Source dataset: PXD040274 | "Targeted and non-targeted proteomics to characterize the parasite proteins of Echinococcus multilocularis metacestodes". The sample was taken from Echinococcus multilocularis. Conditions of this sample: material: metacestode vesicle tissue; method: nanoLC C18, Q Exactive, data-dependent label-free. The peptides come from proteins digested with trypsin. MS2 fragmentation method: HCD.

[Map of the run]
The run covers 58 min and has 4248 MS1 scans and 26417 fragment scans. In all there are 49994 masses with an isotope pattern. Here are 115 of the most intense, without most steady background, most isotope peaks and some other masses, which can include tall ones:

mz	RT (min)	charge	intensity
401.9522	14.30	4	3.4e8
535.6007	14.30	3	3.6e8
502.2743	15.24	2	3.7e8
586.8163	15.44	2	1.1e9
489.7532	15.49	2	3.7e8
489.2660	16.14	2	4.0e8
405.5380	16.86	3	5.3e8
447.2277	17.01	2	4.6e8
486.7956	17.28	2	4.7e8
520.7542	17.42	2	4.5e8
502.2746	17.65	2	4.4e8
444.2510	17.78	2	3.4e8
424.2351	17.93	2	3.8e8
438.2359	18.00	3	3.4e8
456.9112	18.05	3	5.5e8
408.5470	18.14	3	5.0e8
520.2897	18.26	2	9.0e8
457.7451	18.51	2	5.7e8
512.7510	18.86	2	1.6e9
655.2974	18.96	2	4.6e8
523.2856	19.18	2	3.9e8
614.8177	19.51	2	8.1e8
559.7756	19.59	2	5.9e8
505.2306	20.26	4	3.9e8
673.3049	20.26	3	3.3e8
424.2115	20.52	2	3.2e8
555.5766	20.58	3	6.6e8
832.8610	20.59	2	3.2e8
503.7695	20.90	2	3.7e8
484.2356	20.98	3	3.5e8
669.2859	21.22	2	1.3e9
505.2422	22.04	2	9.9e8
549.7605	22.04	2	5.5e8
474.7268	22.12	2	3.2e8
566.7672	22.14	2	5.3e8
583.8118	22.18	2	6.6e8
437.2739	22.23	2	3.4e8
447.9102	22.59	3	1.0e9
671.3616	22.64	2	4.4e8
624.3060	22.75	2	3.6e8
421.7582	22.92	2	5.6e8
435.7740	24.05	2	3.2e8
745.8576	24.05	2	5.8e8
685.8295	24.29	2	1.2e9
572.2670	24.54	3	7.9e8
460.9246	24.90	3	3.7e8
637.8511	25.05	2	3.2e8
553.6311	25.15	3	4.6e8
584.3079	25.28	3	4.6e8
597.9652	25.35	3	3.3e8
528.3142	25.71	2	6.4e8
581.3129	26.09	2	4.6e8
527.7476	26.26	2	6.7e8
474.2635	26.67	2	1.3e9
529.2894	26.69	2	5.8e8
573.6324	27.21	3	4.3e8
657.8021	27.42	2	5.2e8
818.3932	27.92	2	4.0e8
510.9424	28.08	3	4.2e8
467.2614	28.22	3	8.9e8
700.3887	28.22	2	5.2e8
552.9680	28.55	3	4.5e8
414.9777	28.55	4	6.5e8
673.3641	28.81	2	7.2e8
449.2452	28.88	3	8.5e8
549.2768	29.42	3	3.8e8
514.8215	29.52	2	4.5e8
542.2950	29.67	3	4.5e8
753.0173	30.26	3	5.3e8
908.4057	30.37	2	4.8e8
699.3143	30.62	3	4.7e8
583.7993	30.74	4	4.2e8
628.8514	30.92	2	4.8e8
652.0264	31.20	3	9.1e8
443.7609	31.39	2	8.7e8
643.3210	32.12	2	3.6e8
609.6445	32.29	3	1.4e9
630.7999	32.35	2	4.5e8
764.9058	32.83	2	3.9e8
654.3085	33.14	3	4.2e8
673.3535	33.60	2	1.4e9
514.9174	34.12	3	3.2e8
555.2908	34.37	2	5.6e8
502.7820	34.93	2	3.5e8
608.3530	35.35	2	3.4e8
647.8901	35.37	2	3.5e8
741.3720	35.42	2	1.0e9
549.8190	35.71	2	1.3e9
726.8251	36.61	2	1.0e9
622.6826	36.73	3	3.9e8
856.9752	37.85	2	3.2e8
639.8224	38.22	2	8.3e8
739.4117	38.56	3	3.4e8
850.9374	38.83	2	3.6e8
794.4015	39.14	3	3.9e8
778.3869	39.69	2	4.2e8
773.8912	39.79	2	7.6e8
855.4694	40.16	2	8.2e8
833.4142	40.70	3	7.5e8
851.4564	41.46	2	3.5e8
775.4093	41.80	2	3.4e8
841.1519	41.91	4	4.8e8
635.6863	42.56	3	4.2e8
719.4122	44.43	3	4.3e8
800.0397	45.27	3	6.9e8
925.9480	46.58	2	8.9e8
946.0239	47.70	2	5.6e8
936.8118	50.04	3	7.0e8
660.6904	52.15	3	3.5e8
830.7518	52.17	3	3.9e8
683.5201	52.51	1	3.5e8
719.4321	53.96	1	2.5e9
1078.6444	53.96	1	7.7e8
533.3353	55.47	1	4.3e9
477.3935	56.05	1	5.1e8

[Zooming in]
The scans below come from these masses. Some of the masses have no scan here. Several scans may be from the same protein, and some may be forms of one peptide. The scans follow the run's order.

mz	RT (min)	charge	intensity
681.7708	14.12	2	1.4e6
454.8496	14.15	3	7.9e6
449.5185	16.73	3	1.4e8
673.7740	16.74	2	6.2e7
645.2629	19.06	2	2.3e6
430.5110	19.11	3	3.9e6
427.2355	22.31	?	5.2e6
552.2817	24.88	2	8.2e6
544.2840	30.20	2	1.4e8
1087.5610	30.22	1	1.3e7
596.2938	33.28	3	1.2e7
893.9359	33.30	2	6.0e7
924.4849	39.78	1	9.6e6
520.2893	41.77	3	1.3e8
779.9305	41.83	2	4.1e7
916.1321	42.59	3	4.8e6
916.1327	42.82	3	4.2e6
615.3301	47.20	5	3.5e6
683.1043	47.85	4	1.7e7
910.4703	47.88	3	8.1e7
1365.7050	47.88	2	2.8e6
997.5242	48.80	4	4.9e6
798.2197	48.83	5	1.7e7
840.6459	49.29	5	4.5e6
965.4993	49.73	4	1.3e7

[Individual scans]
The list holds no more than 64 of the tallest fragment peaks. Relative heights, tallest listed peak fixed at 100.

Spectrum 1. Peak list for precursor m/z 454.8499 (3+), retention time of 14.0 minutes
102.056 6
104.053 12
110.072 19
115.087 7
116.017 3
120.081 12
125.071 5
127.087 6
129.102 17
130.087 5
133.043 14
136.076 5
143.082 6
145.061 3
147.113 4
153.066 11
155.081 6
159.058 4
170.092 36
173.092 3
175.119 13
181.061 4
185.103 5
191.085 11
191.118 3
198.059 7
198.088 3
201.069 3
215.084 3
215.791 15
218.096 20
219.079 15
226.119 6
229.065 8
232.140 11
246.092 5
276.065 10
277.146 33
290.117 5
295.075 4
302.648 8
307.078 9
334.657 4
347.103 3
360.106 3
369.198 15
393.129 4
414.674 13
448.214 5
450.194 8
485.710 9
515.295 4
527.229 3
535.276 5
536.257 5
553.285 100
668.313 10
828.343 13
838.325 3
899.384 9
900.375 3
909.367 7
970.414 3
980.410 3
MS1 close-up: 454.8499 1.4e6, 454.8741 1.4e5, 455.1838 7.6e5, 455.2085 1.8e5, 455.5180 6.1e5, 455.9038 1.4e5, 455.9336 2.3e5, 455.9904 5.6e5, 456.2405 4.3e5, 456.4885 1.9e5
Identified fragments: 175.119 [y(1)]; 232.140 [y(2)]; 369.198 [y(3)]; 185.103 [y(3)++]; 553.285 [y(5)]; 277.146 [y(5)++]; 668.313 [y(6)]; 334.657 [y(6)++]; 828.343 [y(7)]; 414.674 [y(7)++]; 899.384 [y(8)]; 450.194 [y(8)++]; 970.414 [y(9)]; 485.710 [y(9)++]; 246.092 [b(2)]; 393.129 [b(3)]; 535.276 [y(5)-H2O]; 536.257 [y(5)-NH3]; 229.065 [b(2)-NH3]; 218.096 [a(2)]; 115.087 [AA-CO internal]; 143.082 [AA internal]; 191.085 [M[Oxidation]A-CO internal]; 219.079 [M[Oxidation]A internal]; 276.065 [C[Carbamidomethyl]D internal]; 290.117 [M[Oxidation]AA internal]; 347.103 [AC[Carbamidomethyl]D internal]; 104.053 [immonium M]; 110.072 [immonium H]; 133.043 [immonium C(cam)]
Likeliest peptide: NMM[Oxidation]AAC[Carbamidomethyl]DPSHGR [almost certain, 99%]
Protein: Tubulin beta-3 chain (TUB-3, Q9NFZ5)

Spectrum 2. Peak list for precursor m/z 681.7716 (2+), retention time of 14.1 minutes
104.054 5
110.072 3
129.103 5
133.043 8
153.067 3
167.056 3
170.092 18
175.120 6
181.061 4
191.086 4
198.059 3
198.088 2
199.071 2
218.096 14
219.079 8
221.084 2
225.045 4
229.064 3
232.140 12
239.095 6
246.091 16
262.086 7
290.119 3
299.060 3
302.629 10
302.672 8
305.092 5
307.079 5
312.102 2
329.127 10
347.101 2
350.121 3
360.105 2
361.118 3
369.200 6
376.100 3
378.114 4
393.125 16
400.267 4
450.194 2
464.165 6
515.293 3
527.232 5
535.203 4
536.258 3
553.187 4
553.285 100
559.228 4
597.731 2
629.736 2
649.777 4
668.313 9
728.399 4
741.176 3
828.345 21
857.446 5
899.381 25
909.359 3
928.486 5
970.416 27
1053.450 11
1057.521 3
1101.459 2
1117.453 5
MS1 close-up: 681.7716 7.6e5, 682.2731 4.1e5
The same neutral mass as scan 1, at another charge and at about the same time. The peaks in common include that scan's y(2), y(3), y(5), y(6), y(7), y(8), y(8)++ and y(9).
Identified fragments: 175.120 [y(1)]; 232.140 [y(2)]; 369.200 [y(3)]; 553.285 [y(5)]; 668.313 [y(6)]; 828.345 [y(7)]; 899.381 [y(8)]; 450.194 [y(8)++]; 970.416 [y(9)]; 1117.453 [y(10)]; 559.228 [y(10)++]; 246.091 [b(2)]; 393.125 [b(3)]; 464.165 [b(4)]; 535.203 [b(5)]; 536.258 [y(5)-NH3]; 1053.450 [y(10)-CH4SO]; 527.232 [y(10)-CH4SO++]; 229.064 [b(2)-NH3]; 329.127 [b(3)-CH4SO]; 376.100 [b(3)-NH3]; 218.096 [a(2)]; 649.777 [parent-CH4SO++]; 191.086 [M[Oxidation]A-CO internal]; 219.079 [M[Oxidation]A internal]; 290.119 [M[Oxidation]AA internal]; 347.101 [AC[Carbamidomethyl]D internal]; 350.121 [MM[Oxidation]A internal]; 104.054 [immonium M]; 110.072 [immonium H]; 133.043 [immonium C(cam)]
Likeliest peptide: NMM[Oxidation]AAC[Carbamidomethyl]DPSHGR [almost certain, 99%]
Protein: Tubulin beta-3 chain (TUB-3, Q9NFZ5)

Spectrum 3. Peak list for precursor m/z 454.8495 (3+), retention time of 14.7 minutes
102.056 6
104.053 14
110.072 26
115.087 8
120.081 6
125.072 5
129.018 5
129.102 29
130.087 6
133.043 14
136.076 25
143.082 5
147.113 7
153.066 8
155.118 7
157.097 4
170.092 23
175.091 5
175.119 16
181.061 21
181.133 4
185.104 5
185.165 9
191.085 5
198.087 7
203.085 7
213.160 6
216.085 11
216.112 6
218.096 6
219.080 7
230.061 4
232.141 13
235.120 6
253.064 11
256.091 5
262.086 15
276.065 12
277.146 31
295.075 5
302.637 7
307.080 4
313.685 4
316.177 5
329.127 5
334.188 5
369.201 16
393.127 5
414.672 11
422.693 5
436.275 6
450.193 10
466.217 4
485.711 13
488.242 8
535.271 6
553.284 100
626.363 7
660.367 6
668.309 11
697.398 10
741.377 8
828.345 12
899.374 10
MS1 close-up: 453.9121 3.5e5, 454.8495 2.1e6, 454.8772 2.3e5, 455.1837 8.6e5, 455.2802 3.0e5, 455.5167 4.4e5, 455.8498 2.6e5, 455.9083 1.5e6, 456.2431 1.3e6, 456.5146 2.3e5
Same precursor as scan 1. A modification may sit on another residue here, which would move the fragments between the two sites. Recurring here: that scan's y(5), y(5)++, y(6), y(7), y(7)++, y(8), y(8)++ and y(9)++.
Identified fragments: 175.119 [y(1)]; 232.141 [y(2)]; 369.201 [y(3)]; 185.104 [y(3)++]; 553.284 [y(5)]; 277.146 [y(5)++]; 668.309 [y(6)]; 828.345 [y(7)]; 414.672 [y(7)++]; 899.374 [y(8)]; 450.193 [y(8)++]; 485.711 [y(9)++]; 262.086 [b(2)]; 393.127 [b(3)]; 535.271 [y(5)-H2O]; 198.087 [b(2)-CH4SO]; 329.127 [b(3)-CH4SO]; 115.087 [AA-CO internal]; 143.082 [AA internal]; 175.091 [MA-CO internal]; 203.085 [MA internal]; 276.065 [C[Carbamidomethyl]D internal]; 104.053 [immonium M]; 110.072 [immonium H]; 133.043 [immonium C(cam)]
Likeliest peptide: NM[Oxidation]MAAC[Carbamidomethyl]DPSHGR [highly likely, 90%]; NMM[Oxidation]AAC[Carbamidomethyl]DPSHGR [less likely, 5%]
These differ only in where the modification sits.
Protein: Tubulin beta-3 chain (TUB-3, Q9NFZ5)

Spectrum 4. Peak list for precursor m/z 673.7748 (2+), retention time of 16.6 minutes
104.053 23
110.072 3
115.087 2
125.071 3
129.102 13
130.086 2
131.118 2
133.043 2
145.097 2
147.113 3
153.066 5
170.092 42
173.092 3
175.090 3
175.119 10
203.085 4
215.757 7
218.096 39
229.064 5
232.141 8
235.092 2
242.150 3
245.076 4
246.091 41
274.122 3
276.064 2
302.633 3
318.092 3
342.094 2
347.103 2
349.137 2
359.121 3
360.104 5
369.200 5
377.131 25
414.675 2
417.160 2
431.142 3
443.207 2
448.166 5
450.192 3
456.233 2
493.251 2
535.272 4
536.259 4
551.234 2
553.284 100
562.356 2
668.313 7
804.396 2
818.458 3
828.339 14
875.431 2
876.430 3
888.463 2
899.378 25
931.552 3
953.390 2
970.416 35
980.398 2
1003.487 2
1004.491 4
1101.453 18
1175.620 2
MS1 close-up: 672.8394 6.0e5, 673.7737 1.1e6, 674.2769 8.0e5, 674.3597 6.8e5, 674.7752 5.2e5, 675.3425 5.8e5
Relative to scan 3, the neutral mass is about 15.99 Da lighter. Shared peaks include that scan's y(2), y(3), y(5), y(6), y(7), y(7)++, y(8) and y(8)++. Moved by the same mass: that scan's b(2) to 246.091, b(3) to 377.131.
Identified fragments: 175.119 [y(1)]; 232.141 [y(2)]; 369.200 [y(3)]; 456.233 [y(4)]; 553.284 [y(5)]; 668.313 [y(6)]; 828.339 [y(7)]; 414.675 [y(7)++]; 899.378 [y(8)]; 450.192 [y(8)++]; 970.416 [y(9)]; 1101.453 [y(10)]; 551.234 [y(10)++]; 246.091 [b(2)]; 377.131 [b(3)]; 448.166 [b(4)]; 535.272 [y(5)-H2O]; 536.259 [y(5)-NH3]; 953.390 [y(9)-NH3]; 229.064 [b(2)-NH3]; 359.121 [b(3)-H2O]; 360.104 [b(3)-NH3]; 431.142 [b(4)-NH3]; 218.096 [a(2)]; 349.137 [a(3)]; 175.090 [MA-CO internal]; 203.085 [MA internal]; 274.122 [MAA internal]; 276.064 [C[Carbamidomethyl]D internal]; 347.103 [AC[Carbamidomethyl]D internal]; 104.053 [immonium M]; 110.072 [immonium H]; 133.043 [immonium C(cam)]
Likeliest peptide: NMMAAC[Carbamidomethyl]DPSHGR [almost certain, 99%]
Protein: Tubulin beta-3 chain (TUB-3, Q9NFZ5)

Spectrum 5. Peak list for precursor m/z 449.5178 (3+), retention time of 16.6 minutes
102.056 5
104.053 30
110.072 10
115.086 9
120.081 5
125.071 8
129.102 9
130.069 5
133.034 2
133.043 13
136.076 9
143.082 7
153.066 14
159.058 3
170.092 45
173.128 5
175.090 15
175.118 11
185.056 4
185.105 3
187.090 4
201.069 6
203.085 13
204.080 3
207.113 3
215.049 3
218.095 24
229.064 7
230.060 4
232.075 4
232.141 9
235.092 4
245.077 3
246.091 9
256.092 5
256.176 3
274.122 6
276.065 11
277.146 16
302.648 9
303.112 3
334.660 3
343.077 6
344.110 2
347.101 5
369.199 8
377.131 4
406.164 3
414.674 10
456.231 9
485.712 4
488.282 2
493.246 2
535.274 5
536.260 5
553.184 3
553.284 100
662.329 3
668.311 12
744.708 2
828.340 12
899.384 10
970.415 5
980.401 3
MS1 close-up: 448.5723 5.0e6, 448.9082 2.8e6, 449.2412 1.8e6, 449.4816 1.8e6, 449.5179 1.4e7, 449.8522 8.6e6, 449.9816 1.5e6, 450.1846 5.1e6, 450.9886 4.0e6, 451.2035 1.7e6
The same neutral mass as scan 4, at another charge and at about the same time. Shared peaks include that scan's y(3), y(4), y(5), y(6), y(7), y(7)++, y(8) and y(9).
Identified fragments: 175.118 [y(1)]; 232.141 [y(2)]; 369.199 [y(3)]; 185.105 [y(3)++]; 456.231 [y(4)]; 553.284 [y(5)]; 277.146 [y(5)++]; 668.311 [y(6)]; 334.660 [y(6)++]; 828.340 [y(7)]; 414.674 [y(7)++]; 899.384 [y(8)]; 970.415 [y(9)]; 485.712 [y(9)++]; 246.091 [b(2)]; 377.131 [b(3)]; 535.274 [y(5)-H2O]; 536.260 [y(5)-NH3]; 406.164 [y(7)-NH3++]; 229.064 [b(2)-NH3]; 218.095 [a(2)]; 115.086 [AA-CO internal]; 143.082 [AA internal]; 175.090 [MA-CO internal]; 203.085 [MA internal]; 204.080 [AC[Carbamidomethyl]-CO internal]; 232.075 [AC[Carbamidomethyl] internal]; 274.122 [MAA internal]; 276.065 [C[Carbamidomethyl]D internal]; 303.112 [AAC[Carbamidomethyl] internal]; 347.101 [AC[Carbamidomethyl]D internal]; 104.053 [immonium M]; 110.072 [immonium H]; 133.043 [immonium C(cam)]
Likeliest peptide: NMMAAC[Carbamidomethyl]DPSHGR [almost certain, 99%]
Protein: Tubulin beta-3 chain (TUB-3, Q9NFZ5)

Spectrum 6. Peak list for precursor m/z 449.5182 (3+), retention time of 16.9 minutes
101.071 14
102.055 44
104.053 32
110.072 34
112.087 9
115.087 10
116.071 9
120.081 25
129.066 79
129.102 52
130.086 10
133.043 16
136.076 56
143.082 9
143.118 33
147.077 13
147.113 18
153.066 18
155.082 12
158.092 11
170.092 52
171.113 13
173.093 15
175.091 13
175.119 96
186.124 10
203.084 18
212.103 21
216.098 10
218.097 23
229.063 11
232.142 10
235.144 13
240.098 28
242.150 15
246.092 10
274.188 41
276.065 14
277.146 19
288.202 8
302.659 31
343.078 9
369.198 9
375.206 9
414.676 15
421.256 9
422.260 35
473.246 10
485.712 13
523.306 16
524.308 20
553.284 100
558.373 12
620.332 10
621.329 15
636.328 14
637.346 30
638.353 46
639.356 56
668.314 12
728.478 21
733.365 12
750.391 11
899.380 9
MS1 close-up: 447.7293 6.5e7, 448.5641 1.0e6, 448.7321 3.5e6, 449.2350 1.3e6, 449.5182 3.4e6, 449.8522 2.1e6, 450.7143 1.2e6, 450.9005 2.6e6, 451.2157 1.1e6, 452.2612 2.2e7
Same precursor as scan 5 and at about the same time. Recurring here: that scan's y(2), y(3), y(5), y(5)++, y(6), y(7)++, y(8) and y(9)++.
Identified fragments: 175.119 [y(1)]; 232.142 [y(2)]; 369.198 [y(3)]; 553.284 [y(5)]; 277.146 [y(5)++]; 668.314 [y(6)]; 414.676 [y(7)++]; 899.380 [y(8)]; 485.712 [y(9)++]; 246.092 [b(2)]; 158.092 [y(1)-NH3]; 229.063 [b(2)-NH3]; 218.097 [a(2)]; 104.053 [immonium M]; 110.072 [immonium H]; 112.087 [immonium R-NH3]; 133.043 [immonium C(cam)]
Likeliest peptide: NMMAAC[Carbamidomethyl]DPSHGR [almost certain, 99%]
Protein: Tubulin beta-3 chain (TUB-3, Q9NFZ5)

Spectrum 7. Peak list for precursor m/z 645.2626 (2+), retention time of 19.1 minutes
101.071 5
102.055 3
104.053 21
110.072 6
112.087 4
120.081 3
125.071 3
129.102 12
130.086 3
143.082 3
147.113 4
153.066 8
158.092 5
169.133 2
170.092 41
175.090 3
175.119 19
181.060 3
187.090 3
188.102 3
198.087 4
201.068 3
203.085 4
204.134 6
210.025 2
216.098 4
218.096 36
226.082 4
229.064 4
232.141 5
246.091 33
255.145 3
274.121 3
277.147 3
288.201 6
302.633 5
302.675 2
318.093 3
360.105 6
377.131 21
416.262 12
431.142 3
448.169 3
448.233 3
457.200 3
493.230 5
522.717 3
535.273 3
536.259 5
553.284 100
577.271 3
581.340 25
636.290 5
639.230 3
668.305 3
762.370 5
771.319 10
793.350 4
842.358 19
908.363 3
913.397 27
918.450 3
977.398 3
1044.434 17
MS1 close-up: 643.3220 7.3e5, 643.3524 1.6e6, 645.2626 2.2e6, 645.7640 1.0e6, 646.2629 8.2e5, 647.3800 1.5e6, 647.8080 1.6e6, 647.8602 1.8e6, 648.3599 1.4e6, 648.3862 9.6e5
Relative to scan 5, the neutral mass is about 57.02 Da lighter. Recurring here: that scan's b(2), b(3), y(1), y(2), y(5) and y(6). Shifted by that mass, divided by the ion's charge: that scan's y(7) to 771.319, y(8) to 842.358, y(9) to 913.397, y(9)++ to 457.200.
Identified fragments: 175.119 [y(1)]; 232.141 [y(2)]; 553.284 [y(5)]; 668.305 [y(6)]; 771.319 [y(7)]; 842.358 [y(8)]; 913.397 [y(9)]; 457.200 [y(9)++]; 1044.434 [y(10)]; 522.717 [y(10)++]; 246.091 [b(2)]; 377.131 [b(3)]; 448.169 [b(4)]; 158.092 [y(1)-NH3]; 535.273 [y(5)-H2O]; 536.259 [y(5)-NH3]; 229.064 [b(2)-NH3]; 360.105 [b(3)-NH3]; 431.142 [b(4)-NH3]; 218.096 [a(2)]; 143.082 [AA internal]; 175.090 [MA-CO internal]; 203.085 [MA internal]; 274.121 [MAA internal]; 104.053 [immonium M]; 110.072 [immonium H]; 112.087 [immonium R-NH3]
Likeliest peptide: NMMAACDPSHGR [almost certain, 99%]
Protein: Tubulin beta-3 chain (TUB-3, Q9NFZ5)

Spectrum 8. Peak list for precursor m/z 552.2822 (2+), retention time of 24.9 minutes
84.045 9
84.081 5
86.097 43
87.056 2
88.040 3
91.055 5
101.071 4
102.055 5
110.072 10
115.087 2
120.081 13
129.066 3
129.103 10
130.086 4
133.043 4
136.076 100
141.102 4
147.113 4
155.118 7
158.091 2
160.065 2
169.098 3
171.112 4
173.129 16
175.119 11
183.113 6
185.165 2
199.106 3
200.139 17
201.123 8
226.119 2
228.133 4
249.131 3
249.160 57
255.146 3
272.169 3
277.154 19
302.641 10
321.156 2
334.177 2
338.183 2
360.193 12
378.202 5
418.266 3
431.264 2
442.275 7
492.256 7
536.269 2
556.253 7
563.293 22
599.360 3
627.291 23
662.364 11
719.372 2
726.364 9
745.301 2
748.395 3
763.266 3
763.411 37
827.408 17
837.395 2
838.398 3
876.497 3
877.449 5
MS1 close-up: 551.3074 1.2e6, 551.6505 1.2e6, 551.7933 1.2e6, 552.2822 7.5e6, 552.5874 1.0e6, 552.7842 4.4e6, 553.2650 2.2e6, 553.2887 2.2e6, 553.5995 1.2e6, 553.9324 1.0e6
Identified fragments: 175.119 [y(1)]; 338.183 [y(2)]; 556.253 [y(4)]; 627.291 [y(5)]; 726.364 [y(6)]; 827.408 [y(7)]; 277.154 [b(2)]; 378.202 [b(3)]; 158.091 [y(1)-NH3]; 321.156 [y(2)-NH3]; 492.256 [y(4)-CH4SO]; 563.293 [y(5)-CH4SO]; 662.364 [y(6)-CH4SO]; 763.411 [y(7)-CH4SO]; 876.497 [y(8)-CH4SO]; 360.193 [b(3)-H2O]; 249.160 [a(2)]; 171.112 [VA internal]; 173.129 [TV-CO internal]; 183.113 [TV-H2O internal]; 201.123 [TV internal]; 86.097 [immonium L/I]; 136.076 [immonium Y]
Likeliest peptide: YLTVAAM[Oxidation]YR [almost certain, 99%]
Protein: Tubulin beta-3 chain (TUB-3, Q9NFZ5)

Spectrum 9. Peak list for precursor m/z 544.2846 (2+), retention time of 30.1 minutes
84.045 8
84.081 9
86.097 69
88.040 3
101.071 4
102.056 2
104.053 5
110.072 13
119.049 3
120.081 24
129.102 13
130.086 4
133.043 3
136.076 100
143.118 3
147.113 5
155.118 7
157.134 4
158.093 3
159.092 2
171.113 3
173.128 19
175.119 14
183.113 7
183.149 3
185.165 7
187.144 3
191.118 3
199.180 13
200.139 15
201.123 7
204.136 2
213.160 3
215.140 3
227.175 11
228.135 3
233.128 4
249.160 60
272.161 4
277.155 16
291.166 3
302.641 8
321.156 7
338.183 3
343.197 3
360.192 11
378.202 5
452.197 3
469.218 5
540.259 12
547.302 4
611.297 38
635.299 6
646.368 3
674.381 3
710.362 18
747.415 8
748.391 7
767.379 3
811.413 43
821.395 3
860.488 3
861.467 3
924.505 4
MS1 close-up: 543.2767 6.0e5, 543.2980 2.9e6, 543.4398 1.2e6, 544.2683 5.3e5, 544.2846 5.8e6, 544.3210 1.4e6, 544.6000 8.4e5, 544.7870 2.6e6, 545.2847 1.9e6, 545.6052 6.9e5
Relative to scan 8, the neutral mass is about 16.00 Da lighter. Shared peaks include that scan's b(2), b(3), y(1) and y(2). Moved by the same mass: that scan's y(4) to 540.259, y(5) to 611.297, y(6) to 710.362, y(7) to 811.413.
Identified fragments: 175.119 [y(1)]; 338.183 [y(2)]; 469.218 [y(3)]; 540.259 [y(4)]; 611.297 [y(5)]; 710.362 [y(6)]; 811.413 [y(7)]; 924.505 [y(8)]; 277.155 [b(2)]; 378.202 [b(3)]; 158.093 [y(1)-NH3]; 321.156 [y(2)-NH3]; 452.197 [y(3)-NH3]; 360.192 [b(3)-H2O]; 249.160 [a(2)]; 143.118 [VA-CO internal]; 171.113 [VA internal]; 173.128 [TV-CO internal]; 183.113 [TV-H2O internal]; 187.144 [LT-CO internal]; 201.123 [TV internal]; 215.140 [LT internal]; 272.161 [TVA internal]; 343.197 [TVAA internal]; 86.097 [immonium L/I]; 104.053 [immonium M]; 136.076 [immonium Y]
Likeliest peptide: YLTVAAMYR [almost certain, 99%]
Protein: Tubulin beta-3 chain (TUB-3, Q9NFZ5)

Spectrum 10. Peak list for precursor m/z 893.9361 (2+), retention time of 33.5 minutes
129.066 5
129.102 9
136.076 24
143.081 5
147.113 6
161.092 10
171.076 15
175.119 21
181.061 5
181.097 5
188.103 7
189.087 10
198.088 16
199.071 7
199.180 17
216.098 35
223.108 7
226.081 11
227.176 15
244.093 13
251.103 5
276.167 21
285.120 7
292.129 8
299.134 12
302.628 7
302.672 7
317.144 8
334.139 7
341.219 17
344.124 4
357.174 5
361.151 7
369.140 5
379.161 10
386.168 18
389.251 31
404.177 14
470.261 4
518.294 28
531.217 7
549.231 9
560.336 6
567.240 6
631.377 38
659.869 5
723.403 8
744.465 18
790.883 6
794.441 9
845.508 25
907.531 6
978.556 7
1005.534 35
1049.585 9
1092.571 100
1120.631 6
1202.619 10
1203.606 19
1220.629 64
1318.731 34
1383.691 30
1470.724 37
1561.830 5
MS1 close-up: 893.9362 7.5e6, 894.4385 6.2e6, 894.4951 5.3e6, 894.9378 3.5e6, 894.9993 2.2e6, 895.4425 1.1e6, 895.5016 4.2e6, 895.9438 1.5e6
Identified fragments: 175.119 [y(1)]; 276.167 [y(2)]; 389.251 [y(3)]; 518.294 [y(4)]; 631.377 [y(5)]; 744.465 [y(6)]; 845.508 [y(7)]; 1005.534 [y(8)]; 1092.571 [y(9)]; 1220.629 [y(10)]; 1383.691 [y(11)]; 1470.724 [y(12)]; 189.087 [b(2)]; 317.144 [b(3)]; 404.177 [b(4)]; 567.240 [b(5)]; 1202.619 [y(10)-H2O]; 1203.606 [y(10)-NH3]; 790.883 [y(13)-H2O++]; 171.076 [b(2)-H2O]; 299.134 [b(3)-H2O]; 386.168 [b(4)-H2O]; 549.231 [b(5)-H2O]; 161.092 [a(2)]; 188.103 [SQ-CO internal]; 198.088 [SQ-H2O internal]; 199.180 [IL-CO internal]; 216.098 [SQ internal]; 223.108 [SY-CO internal]; 227.176 [IL internal]; 251.103 [SY internal]; 292.129 [YQ internal]; 361.151 [QSY-H2O internal]; 379.161 [QSY internal]; 136.076 [immonium Y]
Likeliest peptide: TSQSYQSC[Carbamidomethyl]TILELTR [almost certain, 99%]
Protein: Tubulin beta-3 chain (TUB-3, Q9NFZ5)

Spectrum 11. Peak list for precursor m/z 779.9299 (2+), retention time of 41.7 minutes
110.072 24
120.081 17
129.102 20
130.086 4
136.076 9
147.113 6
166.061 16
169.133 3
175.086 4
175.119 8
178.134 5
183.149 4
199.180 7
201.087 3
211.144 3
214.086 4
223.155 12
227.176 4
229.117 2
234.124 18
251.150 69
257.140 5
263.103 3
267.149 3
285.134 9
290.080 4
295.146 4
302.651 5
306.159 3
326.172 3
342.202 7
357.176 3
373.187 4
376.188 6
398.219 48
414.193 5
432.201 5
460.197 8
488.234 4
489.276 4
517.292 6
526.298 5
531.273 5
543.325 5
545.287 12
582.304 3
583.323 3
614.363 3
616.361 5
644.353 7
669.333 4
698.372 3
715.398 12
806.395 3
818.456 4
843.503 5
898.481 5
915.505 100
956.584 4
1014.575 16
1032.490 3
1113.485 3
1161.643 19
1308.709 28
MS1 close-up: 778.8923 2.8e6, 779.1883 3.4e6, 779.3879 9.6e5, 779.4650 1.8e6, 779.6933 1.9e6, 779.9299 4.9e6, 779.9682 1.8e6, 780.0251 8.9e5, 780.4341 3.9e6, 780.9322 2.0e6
Identified fragments: 175.119 [y(1)]; 543.325 [y(5)]; 614.363 [y(6)]; 818.456 [y(8)]; 915.505 [y(9)]; 1014.575 [y(10)]; 1161.643 [y(11)]; 1308.709 [y(12)]; 251.150 [b(2)]; 398.219 [b(3)]; 545.287 [b(4)]; 644.353 [b(5)]; 526.298 [y(5)-NH3]; 898.481 [y(9)-NH3]; 223.155 [a(2)]; 517.292 [a(4)]; 616.361 [a(5)]; 183.149 [PL-CO internal]; 211.144 [PL internal]; 257.140 [HF-CO internal]; 267.149 [FF-CO internal]; 285.134 [HF internal]; 295.146 [FF internal]; 373.187 [PGFA internal]; 432.201 [HFF internal]; 531.273 [HFFV internal]; 583.323 [PGFAPL internal]; 110.072 [immonium H]; 120.081 [immonium F]
Likeliest peptide: LHFFVPGFAPLASR [almost certain, 99%]
Protein: Tubulin beta-3 chain (TUB-3, Q9NFZ5)

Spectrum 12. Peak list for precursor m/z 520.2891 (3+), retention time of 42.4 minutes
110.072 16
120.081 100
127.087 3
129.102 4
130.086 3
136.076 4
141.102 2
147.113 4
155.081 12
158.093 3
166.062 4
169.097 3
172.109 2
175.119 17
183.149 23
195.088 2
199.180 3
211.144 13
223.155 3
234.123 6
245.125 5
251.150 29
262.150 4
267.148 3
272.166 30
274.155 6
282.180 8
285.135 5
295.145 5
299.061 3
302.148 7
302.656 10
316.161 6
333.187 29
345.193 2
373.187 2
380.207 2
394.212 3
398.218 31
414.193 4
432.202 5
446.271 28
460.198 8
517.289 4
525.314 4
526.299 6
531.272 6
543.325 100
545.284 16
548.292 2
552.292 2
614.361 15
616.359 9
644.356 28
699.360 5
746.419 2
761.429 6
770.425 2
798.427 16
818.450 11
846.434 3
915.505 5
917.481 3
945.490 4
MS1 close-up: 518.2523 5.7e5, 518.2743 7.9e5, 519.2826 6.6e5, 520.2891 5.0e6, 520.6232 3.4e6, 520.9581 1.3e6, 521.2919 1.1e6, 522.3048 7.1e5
Same neutral mass as scan 11, at another charge. Shared peaks include scan 11's b(3), b(4), b(5), y(1), y(5), y(6), y(8) and y(9).
Identified fragments: 175.119 [y(1)]; 262.150 [y(2)]; 333.187 [y(3)]; 446.271 [y(4)]; 543.325 [y(5)]; 272.166 [y(5)++]; 614.361 [y(6)]; 761.429 [y(7)]; 818.450 [y(8)]; 915.505 [y(9)]; 251.150 [b(2)]; 398.218 [b(3)]; 545.284 [b(4)]; 644.356 [b(5)]; 798.427 [b(7)]; 945.490 [b(8)]; 158.093 [y(1)-NH3]; 245.125 [y(2)-NH3]; 316.161 [y(3)-NH3]; 525.314 [y(5)-H2O]; 526.299 [y(5)-NH3]; 380.207 [b(3)-H2O]; 548.292 [b(10)-H2O++]; 223.155 [a(2)]; 517.289 [a(4)]; 616.359 [a(5)]; 127.087 [PG-CO internal]; 141.102 [AP-CO internal]; 155.081 [PG internal]; 169.097 [AP internal]; 183.149 [PL-CO internal]; 211.144 [PL internal]; 267.148 [FF-CO internal]; 282.180 [APL internal]; 285.135 [HF internal]; 295.145 [FF internal]; 302.148 [PGF internal]; 373.187 [PGFA internal]; 394.212 [FFV internal]; 432.202 [HFF internal]; 531.272 [HFFV internal]; 110.072 [immonium H]; 120.081 [immonium F]
Likeliest peptide: LHFFVPGFAPLASR [almost certain, 99%]
Protein: Tubulin beta-3 chain (TUB-3, Q9NFZ5)

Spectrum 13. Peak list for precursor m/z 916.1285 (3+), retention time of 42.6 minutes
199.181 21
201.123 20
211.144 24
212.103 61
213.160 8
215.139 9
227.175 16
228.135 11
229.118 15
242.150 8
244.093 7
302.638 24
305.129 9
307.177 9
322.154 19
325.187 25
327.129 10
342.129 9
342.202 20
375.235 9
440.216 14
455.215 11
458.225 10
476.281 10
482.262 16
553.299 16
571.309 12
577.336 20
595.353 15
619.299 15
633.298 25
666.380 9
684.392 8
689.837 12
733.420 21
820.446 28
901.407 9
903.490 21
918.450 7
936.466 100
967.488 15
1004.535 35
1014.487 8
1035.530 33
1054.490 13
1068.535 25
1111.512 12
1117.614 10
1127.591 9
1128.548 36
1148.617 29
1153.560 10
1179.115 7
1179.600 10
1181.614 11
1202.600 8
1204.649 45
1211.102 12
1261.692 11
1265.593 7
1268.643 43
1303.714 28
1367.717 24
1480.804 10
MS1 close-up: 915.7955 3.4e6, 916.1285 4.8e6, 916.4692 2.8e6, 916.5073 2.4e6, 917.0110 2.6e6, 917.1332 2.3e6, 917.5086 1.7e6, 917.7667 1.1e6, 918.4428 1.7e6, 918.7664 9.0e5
Identified fragments: 375.235 [y(3)]; 476.281 [y(4)]; 577.336 [y(5)]; 733.420 [y(7)]; 820.446 [y(8)]; 967.488 [y(9)]; 1068.535 [y(10)]; 1181.614 [y(11)]; 1268.643 [y(12)]; 1367.717 [y(13)]; 1480.804 [y(14)]; 1211.102 [y(22)++]; 211.144 [b(2)]; 325.187 [b(3)]; 901.407 [b(8)]; 1014.487 [b(9)]; 1265.593 [b(11)]; 633.298 [b(11)++]; 689.837 [b(12)++]; 903.490 [y(9)-CH4SO]; 1004.535 [y(10)-CH4SO]; 1117.614 [y(11)-CH4SO]; 1204.649 [y(12)-CH4SO]; 1303.714 [y(13)-CH4SO]; 1153.560 [y(21)-H2O++]; 1202.600 [y(22)-NH3++]; 307.177 [b(3)-H2O]; 1111.512 [b(10)-NH3]
Likeliest peptide: LPNPNYSDLNHLVSLTM[Oxidation]SGVTTSLR isolated at M+1 [highly likely, 90%]
Protein: Tubulin beta-3 chain (TUB-3, Q9NFZ5)

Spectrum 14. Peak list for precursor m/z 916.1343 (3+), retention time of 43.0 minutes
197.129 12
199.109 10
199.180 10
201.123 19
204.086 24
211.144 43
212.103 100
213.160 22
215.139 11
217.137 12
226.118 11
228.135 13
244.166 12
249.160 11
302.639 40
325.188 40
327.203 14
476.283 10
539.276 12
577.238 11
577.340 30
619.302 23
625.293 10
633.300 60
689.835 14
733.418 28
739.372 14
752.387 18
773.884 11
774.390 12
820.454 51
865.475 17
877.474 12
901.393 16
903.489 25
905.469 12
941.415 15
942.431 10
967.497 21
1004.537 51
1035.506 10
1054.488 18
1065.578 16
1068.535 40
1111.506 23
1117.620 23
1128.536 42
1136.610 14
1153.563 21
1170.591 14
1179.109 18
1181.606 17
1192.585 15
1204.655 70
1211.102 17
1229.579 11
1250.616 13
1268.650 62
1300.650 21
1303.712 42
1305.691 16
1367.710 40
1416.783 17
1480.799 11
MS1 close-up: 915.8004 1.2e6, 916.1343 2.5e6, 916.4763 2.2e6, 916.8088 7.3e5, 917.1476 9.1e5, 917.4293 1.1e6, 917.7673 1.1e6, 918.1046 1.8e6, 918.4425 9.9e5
Identified fragments: 476.283 [y(4)]; 577.340 [y(5)]; 733.418 [y(7)]; 820.454 [y(8)]; 967.497 [y(9)]; 1068.535 [y(10)]; 1181.606 [y(11)]; 1268.650 [y(12)]; 1367.710 [y(13)]; 1480.799 [y(14)]; 1211.102 [y(22)++]; 211.144 [b(2)]; 325.188 [b(3)]; 901.393 [b(8)]; 1128.536 [b(10)]; 633.300 [b(11)++]; 689.835 [b(12)++]; 739.372 [b(13)++]; 1035.506 [b(19)++]; 1229.579 [b(23)++]; 903.489 [y(9)-CH4SO]; 1004.537 [y(10)-CH4SO]; 1117.620 [y(11)-CH4SO]; 1204.655 [y(12)-CH4SO]; 1250.616 [y(12)-H2O]; 1303.712 [y(13)-CH4SO]; 1153.563 [y(21)-H2O++]; 1179.109 [y(22)-CH4SO++]; 1111.506 [b(10)-NH3]; 773.884 [b(14)-H2O++]; 774.390 [b(14)-NH3++]; 197.129 [LT-H2O internal]; 201.123 [SL internal]; 212.103 [PN internal]; 213.160 [LV internal]; 215.139 [LT internal]; 228.135 [LN internal]
Likeliest peptide: LPNPNYSDLNHLVSLTM[Oxidation]SGVTTSLR isolated at M+1 [almost certain, 99%]
Protein: Tubulin beta-3 chain (TUB-3, Q9NFZ5)

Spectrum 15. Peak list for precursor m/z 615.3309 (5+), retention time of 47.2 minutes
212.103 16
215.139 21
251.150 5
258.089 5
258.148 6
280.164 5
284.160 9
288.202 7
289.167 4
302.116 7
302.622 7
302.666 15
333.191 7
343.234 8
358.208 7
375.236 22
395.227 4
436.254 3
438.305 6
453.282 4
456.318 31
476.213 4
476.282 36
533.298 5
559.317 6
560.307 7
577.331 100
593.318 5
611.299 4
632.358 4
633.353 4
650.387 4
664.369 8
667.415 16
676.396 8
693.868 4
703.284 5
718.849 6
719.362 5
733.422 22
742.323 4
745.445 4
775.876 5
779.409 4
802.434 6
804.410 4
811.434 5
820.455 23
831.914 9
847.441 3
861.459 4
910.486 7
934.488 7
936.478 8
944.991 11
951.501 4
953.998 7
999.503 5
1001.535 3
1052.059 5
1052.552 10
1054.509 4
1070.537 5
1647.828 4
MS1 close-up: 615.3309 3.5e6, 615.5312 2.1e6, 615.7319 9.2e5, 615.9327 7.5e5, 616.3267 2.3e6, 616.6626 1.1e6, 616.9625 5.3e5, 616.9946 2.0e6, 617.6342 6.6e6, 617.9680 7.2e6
Identified fragments: 288.202 [y(2)]; 375.236 [y(3)]; 476.282 [y(4)]; 577.331 [y(5)]; 289.167 [y(5)++]; 676.396 [y(6)]; 733.422 [y(7)]; 820.455 [y(8)]; 951.501 [y(9)]; 1052.552 [y(10)]; 215.139 [b(2)]; 343.234 [b(3)]; 456.318 [b(4)]; 667.415 [b(6)]; 804.410 [b(14)++]; 910.486 [b(16)++]; 953.998 [b(17)++]; 358.208 [y(3)-NH3]; 559.317 [y(5)-H2O]; 560.307 [y(5)-NH3]; 280.164 [y(5)-H2O++]; 802.434 [y(8)-H2O]; 438.305 [b(4)-H2O]; 650.387 [b(6)-NH3]; 944.991 [b(17)-H2O++]; 1001.535 [b(18)-H2O++]; 1052.059 [b(19)-H2O++]; 212.103 [PN internal]; 251.150 [HL internal]; 453.282 [KLPN internal]
Likeliest peptide: TLKLPNPNYSDLNHLVSLTMSGVTTSLR isolated at M+1 [almost certain, 99%]
Protein: Tubulin beta-3 chain (TUB-3, Q9NFZ5)

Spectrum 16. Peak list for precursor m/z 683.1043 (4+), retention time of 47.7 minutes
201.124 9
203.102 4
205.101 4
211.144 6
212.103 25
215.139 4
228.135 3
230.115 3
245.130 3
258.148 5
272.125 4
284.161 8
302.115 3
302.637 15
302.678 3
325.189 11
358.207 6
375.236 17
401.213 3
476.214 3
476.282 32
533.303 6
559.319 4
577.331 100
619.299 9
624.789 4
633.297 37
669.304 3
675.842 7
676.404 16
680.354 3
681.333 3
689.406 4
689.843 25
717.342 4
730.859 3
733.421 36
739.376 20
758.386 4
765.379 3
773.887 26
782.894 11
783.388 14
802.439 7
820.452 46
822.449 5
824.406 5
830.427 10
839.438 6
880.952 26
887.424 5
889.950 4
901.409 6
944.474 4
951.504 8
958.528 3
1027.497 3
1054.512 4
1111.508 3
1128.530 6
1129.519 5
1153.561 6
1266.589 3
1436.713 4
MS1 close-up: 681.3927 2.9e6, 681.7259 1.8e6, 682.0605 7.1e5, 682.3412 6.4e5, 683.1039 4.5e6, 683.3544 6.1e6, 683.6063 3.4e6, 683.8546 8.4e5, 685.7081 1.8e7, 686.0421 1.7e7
Identified fragments: 375.236 [y(3)]; 476.282 [y(4)]; 577.331 [y(5)]; 676.404 [y(6)]; 733.421 [y(7)]; 820.452 [y(8)]; 951.504 [y(9)]; 211.144 [b(2)]; 325.189 [b(3)]; 901.409 [b(8)]; 1128.530 [b(10)]; 633.297 [b(11)++]; 689.843 [b(12)++]; 739.376 [b(13)++]; 782.894 [b(14)++]; 839.438 [b(15)++]; 889.950 [b(16)++]; 1027.497 [b(19)++]; 358.207 [y(3)-NH3]; 559.319 [y(5)-H2O]; 802.439 [y(8)-H2O]; 681.333 [b(6)-H2O]; 1111.508 [b(10)-NH3]; 624.789 [b(11)-NH3++]; 730.859 [b(13)-NH3++]; 773.887 [b(14)-H2O++]; 830.427 [b(15)-H2O++]; 880.952 [b(16)-H2O++]; 201.124 [SL internal]; 203.102 [TT internal]; 212.103 [PN internal]; 215.139 [LT internal]; 228.135 [LN internal]
Likeliest peptide: LPNPNYSDLNHLVSLTMSGVTTSLR [almost certain, 99%]
Protein: Tubulin beta-3 chain (TUB-3, Q9NFZ5)

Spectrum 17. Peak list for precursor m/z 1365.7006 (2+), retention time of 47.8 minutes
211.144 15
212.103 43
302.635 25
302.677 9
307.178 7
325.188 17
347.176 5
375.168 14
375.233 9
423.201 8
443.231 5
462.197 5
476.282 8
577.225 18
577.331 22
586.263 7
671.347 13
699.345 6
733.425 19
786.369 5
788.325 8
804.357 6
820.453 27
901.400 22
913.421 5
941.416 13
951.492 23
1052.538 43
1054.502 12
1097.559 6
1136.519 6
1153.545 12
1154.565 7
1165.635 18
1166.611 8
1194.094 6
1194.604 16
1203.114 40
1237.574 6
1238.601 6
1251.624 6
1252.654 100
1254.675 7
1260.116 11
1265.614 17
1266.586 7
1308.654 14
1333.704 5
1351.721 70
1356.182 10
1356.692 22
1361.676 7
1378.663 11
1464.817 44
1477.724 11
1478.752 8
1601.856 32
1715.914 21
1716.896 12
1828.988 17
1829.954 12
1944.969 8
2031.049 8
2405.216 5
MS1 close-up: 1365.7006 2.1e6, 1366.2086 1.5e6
Identified fragments: 375.233 [y(3)]; 476.282 [y(4)]; 577.331 [y(5)]; 733.425 [y(7)]; 820.453 [y(8)]; 951.492 [y(9)]; 1052.538 [y(10)]; 1165.635 [y(11)]; 1252.654 [y(12)]; 1351.721 [y(13)]; 1464.817 [y(14)]; 1601.856 [y(15)]; 1715.914 [y(16)]; 1828.988 [y(17)]; 2031.049 [y(19)]; 1097.559 [y(20)++]; 1154.565 [y(21)++]; 2405.216 [y(22)]; 1203.114 [y(22)++]; 1260.116 [y(23)++]; 1308.654 [y(24)++]; 211.144 [b(2)]; 325.188 [b(3)]; 699.345 [b(6)]; 786.369 [b(7)]; 901.400 [b(8)]; 1265.614 [b(11)]; 1378.663 [b(12)]; 1477.724 [b(13)]; 1333.704 [y(13)-H2O]; 1194.094 [y(22)-H2O++]; 1194.604 [y(22)-NH3++]; 1251.624 [y(23)-NH3++]; 307.178 [b(3)-H2O]; 671.347 [a(6)]; 1356.182 [parent-H2O++]; 1356.692 [parent-NH3++]; 212.103 [PN internal]; 375.168 [PNY internal]; 423.201 [PNPN internal]; 462.197 [PNYS internal]; 577.225 [PNYSD internal]; 586.263 [PNPNY internal]
Likeliest peptide: LPNPNYSDLNHLVSLTMSGVTTSLR isolated at M+1 [almost certain, 99%]
Protein: Tubulin beta-3 chain (TUB-3, Q9NFZ5)

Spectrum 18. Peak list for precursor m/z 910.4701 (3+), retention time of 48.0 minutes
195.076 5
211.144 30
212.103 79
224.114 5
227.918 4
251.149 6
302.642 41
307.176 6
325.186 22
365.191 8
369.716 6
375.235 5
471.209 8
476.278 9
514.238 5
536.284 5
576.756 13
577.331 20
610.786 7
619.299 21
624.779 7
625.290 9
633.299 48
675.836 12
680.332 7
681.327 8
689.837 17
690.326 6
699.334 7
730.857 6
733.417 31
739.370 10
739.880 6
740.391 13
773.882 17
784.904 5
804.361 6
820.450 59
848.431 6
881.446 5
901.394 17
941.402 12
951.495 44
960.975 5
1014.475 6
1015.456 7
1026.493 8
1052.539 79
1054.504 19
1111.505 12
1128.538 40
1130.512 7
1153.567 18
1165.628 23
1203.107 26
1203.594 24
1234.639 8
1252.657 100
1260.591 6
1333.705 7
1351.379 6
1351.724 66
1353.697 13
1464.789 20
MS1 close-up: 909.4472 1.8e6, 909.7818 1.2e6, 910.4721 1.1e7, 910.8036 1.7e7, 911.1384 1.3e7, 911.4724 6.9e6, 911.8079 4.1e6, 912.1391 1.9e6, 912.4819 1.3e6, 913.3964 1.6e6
The same neutral mass as scan 16, in a different charge state and at about the same time. Recurring here: that scan's b(12)++, b(13)++, y(3), y(4), y(5), y(7), y(8) and y(9).
Identified fragments: 375.235 [y(3)]; 476.278 [y(4)]; 577.331 [y(5)]; 733.417 [y(7)]; 820.450 [y(8)]; 951.495 [y(9)]; 1052.539 [y(10)]; 1165.628 [y(11)]; 1252.657 [y(12)]; 1351.724 [y(13)]; 1464.789 [y(14)]; 1203.107 [y(22)++]; 211.144 [b(2)]; 325.186 [b(3)]; 536.284 [b(5)]; 699.334 [b(6)]; 901.394 [b(8)]; 1014.475 [b(9)]; 1128.538 [b(10)]; 633.299 [b(11)++]; 689.837 [b(12)++]; 739.370 [b(13)++]; 1234.639 [y(12)-H2O]; 1333.705 [y(13)-H2O]; 307.176 [b(3)-H2O]; 681.327 [b(6)-H2O]; 1111.505 [b(10)-NH3]; 624.779 [b(11)-NH3++]; 730.857 [b(13)-NH3++]; 773.882 [b(14)-H2O++]; 881.446 [b(16)-NH3++]; 212.103 [PN internal]; 251.149 [HL internal]; 365.191 [LNH internal]
Likeliest peptide: LPNPNYSDLNHLVSLTMSGVTTSLR [almost certain, 99%]
Protein: Tubulin beta-3 chain (TUB-3, Q9NFZ5)

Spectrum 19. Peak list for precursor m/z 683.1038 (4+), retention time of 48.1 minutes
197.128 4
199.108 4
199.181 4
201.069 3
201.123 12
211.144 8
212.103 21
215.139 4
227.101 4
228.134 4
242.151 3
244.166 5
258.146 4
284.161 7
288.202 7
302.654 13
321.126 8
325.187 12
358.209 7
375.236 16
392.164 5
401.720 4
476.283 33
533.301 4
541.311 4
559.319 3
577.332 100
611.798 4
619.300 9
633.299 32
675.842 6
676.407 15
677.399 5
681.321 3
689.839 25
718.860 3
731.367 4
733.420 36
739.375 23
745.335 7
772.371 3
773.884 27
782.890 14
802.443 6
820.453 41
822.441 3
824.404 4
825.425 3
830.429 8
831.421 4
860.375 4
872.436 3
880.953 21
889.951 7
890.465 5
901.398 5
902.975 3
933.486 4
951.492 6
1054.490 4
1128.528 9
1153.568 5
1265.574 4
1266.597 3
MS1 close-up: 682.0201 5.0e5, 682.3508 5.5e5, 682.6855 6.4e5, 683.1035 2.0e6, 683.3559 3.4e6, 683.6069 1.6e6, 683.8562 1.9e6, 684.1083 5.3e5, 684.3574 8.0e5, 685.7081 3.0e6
Same precursor as scan 16 and at about the same time. The peaks in common include that scan's b(14)++, b(16)++, y(3), y(4), y(5), y(7), y(8) and y(9).
Identified fragments: 288.202 [y(2)]; 375.236 [y(3)]; 476.283 [y(4)]; 577.332 [y(5)]; 733.420 [y(7)]; 820.453 [y(8)]; 951.492 [y(9)]; 211.144 [b(2)]; 325.187 [b(3)]; 901.398 [b(8)]; 1128.528 [b(10)]; 633.299 [b(11)++]; 689.839 [b(12)++]; 739.375 [b(13)++]; 782.890 [b(14)++]; 889.951 [b(16)++]; 358.209 [y(3)-NH3]; 559.319 [y(5)-H2O]; 802.443 [y(8)-H2O]; 401.720 [y(8)-H2O++]; 933.486 [y(9)-H2O]; 681.321 [b(12)-NH3++]; 773.884 [b(14)-H2O++]; 830.429 [b(15)-H2O++]; 880.953 [b(16)-H2O++]; 197.128 [LT-H2O internal]; 201.123 [SL internal]; 212.103 [PN internal]; 215.139 [LT internal]; 228.134 [LN internal]; 258.146 [GVT internal]
Likeliest peptide: LPNPNYSDLNHLVSLTMSGVTTSLR [almost certain, 99%]
Protein: Tubulin beta-3 chain (TUB-3, Q9NFZ5)

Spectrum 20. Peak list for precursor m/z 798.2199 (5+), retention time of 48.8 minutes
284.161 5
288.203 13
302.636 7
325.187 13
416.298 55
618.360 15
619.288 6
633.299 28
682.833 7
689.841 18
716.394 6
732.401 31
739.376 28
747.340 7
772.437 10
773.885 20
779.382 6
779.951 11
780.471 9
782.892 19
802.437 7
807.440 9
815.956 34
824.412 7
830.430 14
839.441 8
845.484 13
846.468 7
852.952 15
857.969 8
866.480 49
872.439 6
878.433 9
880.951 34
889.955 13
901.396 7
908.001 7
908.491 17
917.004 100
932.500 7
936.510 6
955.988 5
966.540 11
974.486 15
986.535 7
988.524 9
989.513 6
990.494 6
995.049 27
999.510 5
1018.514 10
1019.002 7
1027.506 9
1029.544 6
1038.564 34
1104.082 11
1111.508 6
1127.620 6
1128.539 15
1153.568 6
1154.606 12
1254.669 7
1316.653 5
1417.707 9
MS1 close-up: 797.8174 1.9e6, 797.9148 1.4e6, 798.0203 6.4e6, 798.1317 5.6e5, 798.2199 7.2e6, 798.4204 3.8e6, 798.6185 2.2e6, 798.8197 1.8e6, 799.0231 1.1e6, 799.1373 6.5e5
Identified fragments: 416.298 [y(3)]; 618.360 [y(5)]; 732.401 [y(6)]; 845.484 [y(7)]; 1127.620 [y(10)]; 772.437 [y(13)++]; 815.956 [y(14)++]; 866.480 [y(15)++]; 917.004 [y(16)++]; 966.540 [y(17)++]; 995.049 [y(18)++]; 1038.564 [y(19)++]; 1104.082 [y(20)++]; 1154.606 [y(21)++]; 1254.669 [y(23)++]; 325.187 [b(3)]; 1128.539 [b(10)]; 633.299 [b(11)++]; 689.841 [b(12)++]; 739.376 [b(13)++]; 782.892 [b(14)++]; 839.441 [b(15)++]; 889.955 [b(16)++]; 1027.506 [b(19)++]; 807.440 [y(14)-NH3++]; 857.969 [y(15)-NH3++]; 908.001 [y(16)-H2O++]; 908.491 [y(16)-NH3++]; 986.535 [y(18)-NH3++]; 1111.508 [b(10)-NH3]; 773.885 [b(14)-H2O++]; 830.430 [b(15)-H2O++]; 880.951 [b(16)-H2O++]; 1019.002 [b(19)-NH3++]
Likeliest peptide: LPNPNYSDLNHLVSLTMSGVTTSLRFPGQLNSDLRK isolated at M+2 [highly likely, 95%]
Protein: Tubulin beta-3 chain (TUB-3, Q9NFZ5)

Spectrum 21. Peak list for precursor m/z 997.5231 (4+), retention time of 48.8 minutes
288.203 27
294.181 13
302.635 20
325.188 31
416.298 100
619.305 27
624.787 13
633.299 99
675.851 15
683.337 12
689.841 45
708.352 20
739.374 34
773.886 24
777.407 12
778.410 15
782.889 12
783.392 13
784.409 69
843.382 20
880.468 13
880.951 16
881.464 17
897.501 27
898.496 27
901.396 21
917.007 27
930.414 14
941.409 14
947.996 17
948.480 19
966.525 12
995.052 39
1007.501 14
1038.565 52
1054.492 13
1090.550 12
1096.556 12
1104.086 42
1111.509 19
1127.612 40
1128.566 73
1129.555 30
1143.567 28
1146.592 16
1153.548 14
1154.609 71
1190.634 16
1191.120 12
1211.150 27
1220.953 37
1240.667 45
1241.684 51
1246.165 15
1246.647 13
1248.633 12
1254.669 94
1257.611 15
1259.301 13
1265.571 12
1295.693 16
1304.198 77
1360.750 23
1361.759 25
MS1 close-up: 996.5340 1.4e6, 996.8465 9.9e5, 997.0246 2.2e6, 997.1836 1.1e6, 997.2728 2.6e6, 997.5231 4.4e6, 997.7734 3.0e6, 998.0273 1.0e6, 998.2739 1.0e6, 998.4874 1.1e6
Identified fragments: 416.298 [y(3)]; 1127.612 [y(10)]; 917.007 [y(16)++]; 966.525 [y(17)++]; 995.052 [y(18)++]; 1038.565 [y(19)++]; 1104.086 [y(20)++]; 1154.609 [y(21)++]; 1211.150 [y(22)++]; 1254.669 [y(23)++]; 1304.198 [y(24)++]; 1360.750 [y(25)++]; 1220.953 [y(33)+++]; 325.188 [b(3)]; 901.396 [b(8)]; 1265.571 [b(11)]; 633.299 [b(11)++]; 689.841 [b(12)++]; 739.374 [b(13)++]; 782.889 [b(14)++]; 1246.165 [y(23)-NH3++]; 1295.693 [y(24)-NH3++]; 1111.509 [b(10)-NH3]; 624.787 [b(11)-NH3++]; 773.886 [b(14)-H2O++]; 880.951 [b(16)-H2O++]; 783.392 [b(14)++ iso1]
Likeliest peptide: LPNPNYSDLNHLVSLTMSGVTTSLRFPGQLNSDLRK isolated at M+2 [highly likely, 90%]
Protein: Tubulin beta-3 chain (TUB-3, Q9NFZ5)

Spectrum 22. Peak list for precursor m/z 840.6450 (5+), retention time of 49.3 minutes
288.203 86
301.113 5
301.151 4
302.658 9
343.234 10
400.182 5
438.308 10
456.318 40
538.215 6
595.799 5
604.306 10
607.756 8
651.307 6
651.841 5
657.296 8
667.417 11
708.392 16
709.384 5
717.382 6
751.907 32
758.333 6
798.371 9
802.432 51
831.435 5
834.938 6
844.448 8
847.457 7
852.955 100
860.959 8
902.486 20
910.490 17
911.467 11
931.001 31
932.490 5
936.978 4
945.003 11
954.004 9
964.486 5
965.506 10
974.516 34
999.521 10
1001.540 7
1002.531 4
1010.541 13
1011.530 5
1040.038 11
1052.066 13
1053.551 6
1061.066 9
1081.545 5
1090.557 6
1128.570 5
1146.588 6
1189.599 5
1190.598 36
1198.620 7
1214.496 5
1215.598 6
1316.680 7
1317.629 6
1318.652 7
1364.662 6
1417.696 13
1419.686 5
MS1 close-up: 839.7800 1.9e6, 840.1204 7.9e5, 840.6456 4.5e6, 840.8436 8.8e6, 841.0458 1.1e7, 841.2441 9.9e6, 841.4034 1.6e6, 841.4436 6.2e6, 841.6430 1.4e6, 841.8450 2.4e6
Identified fragments: 288.203 [y(2)]; 604.306 [y(5)]; 302.658 [y(5)++]; 717.382 [y(6)]; 999.521 [y(9)]; 1146.588 [y(10)]; 708.392 [y(12)++]; 751.907 [y(13)++]; 802.432 [y(14)++]; 852.955 [y(15)++]; 931.001 [y(17)++]; 974.516 [y(18)++]; 1040.038 [y(19)++]; 1090.557 [y(20)++]; 1053.551 [y(29)+++]; 343.234 [b(3)]; 456.318 [b(4)]; 667.417 [b(6)]; 860.959 [b(15)++]; 910.490 [b(16)++]; 954.004 [b(17)++]; 1010.541 [b(18)++]; 1061.066 [b(19)++]; 1198.620 [b(22)++]; 1128.570 [y(10)-H2O]; 844.448 [y(15)-NH3++]; 965.506 [y(18)-H2O++]; 1081.545 [y(20)-H2O++]; 438.308 [b(4)-H2O]; 945.003 [b(17)-H2O++]; 1001.540 [b(18)-H2O++]; 1052.066 [b(19)-H2O++]; 1189.599 [b(22)-H2O++]
Likeliest peptide: TLKLPNPNYSDLNHLVSLTMSGVTTSLRFPGQLNSDLR [almost certain, 99%]
Protein: Tubulin beta-3 chain (TUB-3, Q9NFZ5)

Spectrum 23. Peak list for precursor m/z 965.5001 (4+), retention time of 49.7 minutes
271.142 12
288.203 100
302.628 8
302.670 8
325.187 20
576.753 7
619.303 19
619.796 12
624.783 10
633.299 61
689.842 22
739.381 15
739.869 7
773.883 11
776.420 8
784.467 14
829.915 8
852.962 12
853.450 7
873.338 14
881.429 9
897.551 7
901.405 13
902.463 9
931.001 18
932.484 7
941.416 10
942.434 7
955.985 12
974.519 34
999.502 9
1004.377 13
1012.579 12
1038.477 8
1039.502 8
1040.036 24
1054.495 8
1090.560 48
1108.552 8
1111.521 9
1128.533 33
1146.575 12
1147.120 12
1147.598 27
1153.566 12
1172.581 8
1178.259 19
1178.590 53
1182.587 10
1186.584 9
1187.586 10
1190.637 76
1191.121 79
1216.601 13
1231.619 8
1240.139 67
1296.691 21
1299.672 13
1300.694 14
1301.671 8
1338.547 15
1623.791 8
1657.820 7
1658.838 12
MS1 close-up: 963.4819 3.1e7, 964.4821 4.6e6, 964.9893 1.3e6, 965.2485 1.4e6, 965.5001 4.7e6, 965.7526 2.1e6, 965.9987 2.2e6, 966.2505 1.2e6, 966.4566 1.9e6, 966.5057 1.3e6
Identified fragments: 288.203 [y(2)]; 902.463 [y(8)]; 1146.575 [y(10)]; 852.962 [y(15)++]; 931.001 [y(17)++]; 974.519 [y(18)++]; 1040.036 [y(19)++]; 1090.560 [y(20)++]; 1240.139 [y(23)++]; 1296.691 [y(24)++]; 1178.259 [y(32)+++]; 325.187 [b(3)]; 901.405 [b(8)]; 1128.533 [b(10)]; 633.299 [b(11)++]; 689.842 [b(12)++]; 739.381 [b(13)++]; 1111.521 [b(10)-NH3]; 624.783 [b(11)-NH3++]; 773.883 [b(14)-H2O++]; 1178.590 [y(32)+++ iso1]
Likeliest peptide: LPNPNYSDLNHLVSLTMSGVTTSLRFPGQLNSDLR isolated at M+2 [highly likely, 90%]
Protein: Tubulin beta-3 chain (TUB-3, Q9NFZ5)

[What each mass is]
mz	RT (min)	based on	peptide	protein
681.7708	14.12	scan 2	NMM[Oxidation]AAC[Carbamidomethyl]DPSHGR	TUB-3
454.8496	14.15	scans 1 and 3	NMM[Oxidation]AAC[Carbamidomethyl]DPSHGR	TUB-3
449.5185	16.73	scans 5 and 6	NMMAAC[Carbamidomethyl]DPSHGR	TUB-3
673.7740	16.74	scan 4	NMMAAC[Carbamidomethyl]DPSHGR	TUB-3
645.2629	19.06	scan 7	NMMAACDPSHGR	TUB-3
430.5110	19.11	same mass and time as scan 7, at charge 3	NMMAACDPSHGR	TUB-3
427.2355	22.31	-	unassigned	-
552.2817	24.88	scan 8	YLTVAAM[Oxidation]YR	TUB-3
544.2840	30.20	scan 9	YLTVAAMYR	TUB-3
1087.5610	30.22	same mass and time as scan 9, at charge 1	YLTVAAMYR	TUB-3
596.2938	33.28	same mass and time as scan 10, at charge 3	TSQSYQSC[Carbamidomethyl]TILELTR	TUB-3
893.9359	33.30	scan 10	TSQSYQSC[Carbamidomethyl]TILELTR	TUB-3
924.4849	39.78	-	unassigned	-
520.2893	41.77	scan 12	LHFFVPGFAPLASR	TUB-3
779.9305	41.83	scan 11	LHFFVPGFAPLASR	TUB-3
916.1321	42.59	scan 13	LPNPNYSDLNHLVSLTM[Oxidation]SGVTTSLR isolated at M+1	TUB-3
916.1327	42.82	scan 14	LPNPNYSDLNHLVSLTM[Oxidation]SGVTTSLR isolated at M+1	TUB-3
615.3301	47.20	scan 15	TLKLPNPNYSDLNHLVSLTMSGVTTSLR isolated at M+1	TUB-3
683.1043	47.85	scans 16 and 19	LPNPNYSDLNHLVSLTMSGVTTSLR	TUB-3
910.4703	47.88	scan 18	LPNPNYSDLNHLVSLTMSGVTTSLR	TUB-3
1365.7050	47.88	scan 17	LPNPNYSDLNHLVSLTMSGVTTSLR isolated at M+1	TUB-3
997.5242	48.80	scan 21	LPNPNYSDLNHLVSLTMSGVTTSLRFPGQLNSDLRK isolated at M+2	TUB-3
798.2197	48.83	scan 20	LPNPNYSDLNHLVSLTMSGVTTSLRFPGQLNSDLRK isolated at M+2	TUB-3
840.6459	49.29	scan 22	TLKLPNPNYSDLNHLVSLTMSGVTTSLRFPGQLNSDLR	TUB-3
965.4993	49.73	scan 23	LPNPNYSDLNHLVSLTMSGVTTSLRFPGQLNSDLR isolated at M+2	TUB-3

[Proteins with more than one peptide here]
- Scans 1, 2, 3, 4, 5, 6, 7, 8, 9, 10, 11, 12, 13, 14, 15, 16, 17, 18, 19, 20, 21, 22 and 23: 9 peptides of Tubulin beta-3 chain (TUB-3, Q9NFZ5). These scans cover residues 214-252, 263-291 and 298-318 of its 443 residues.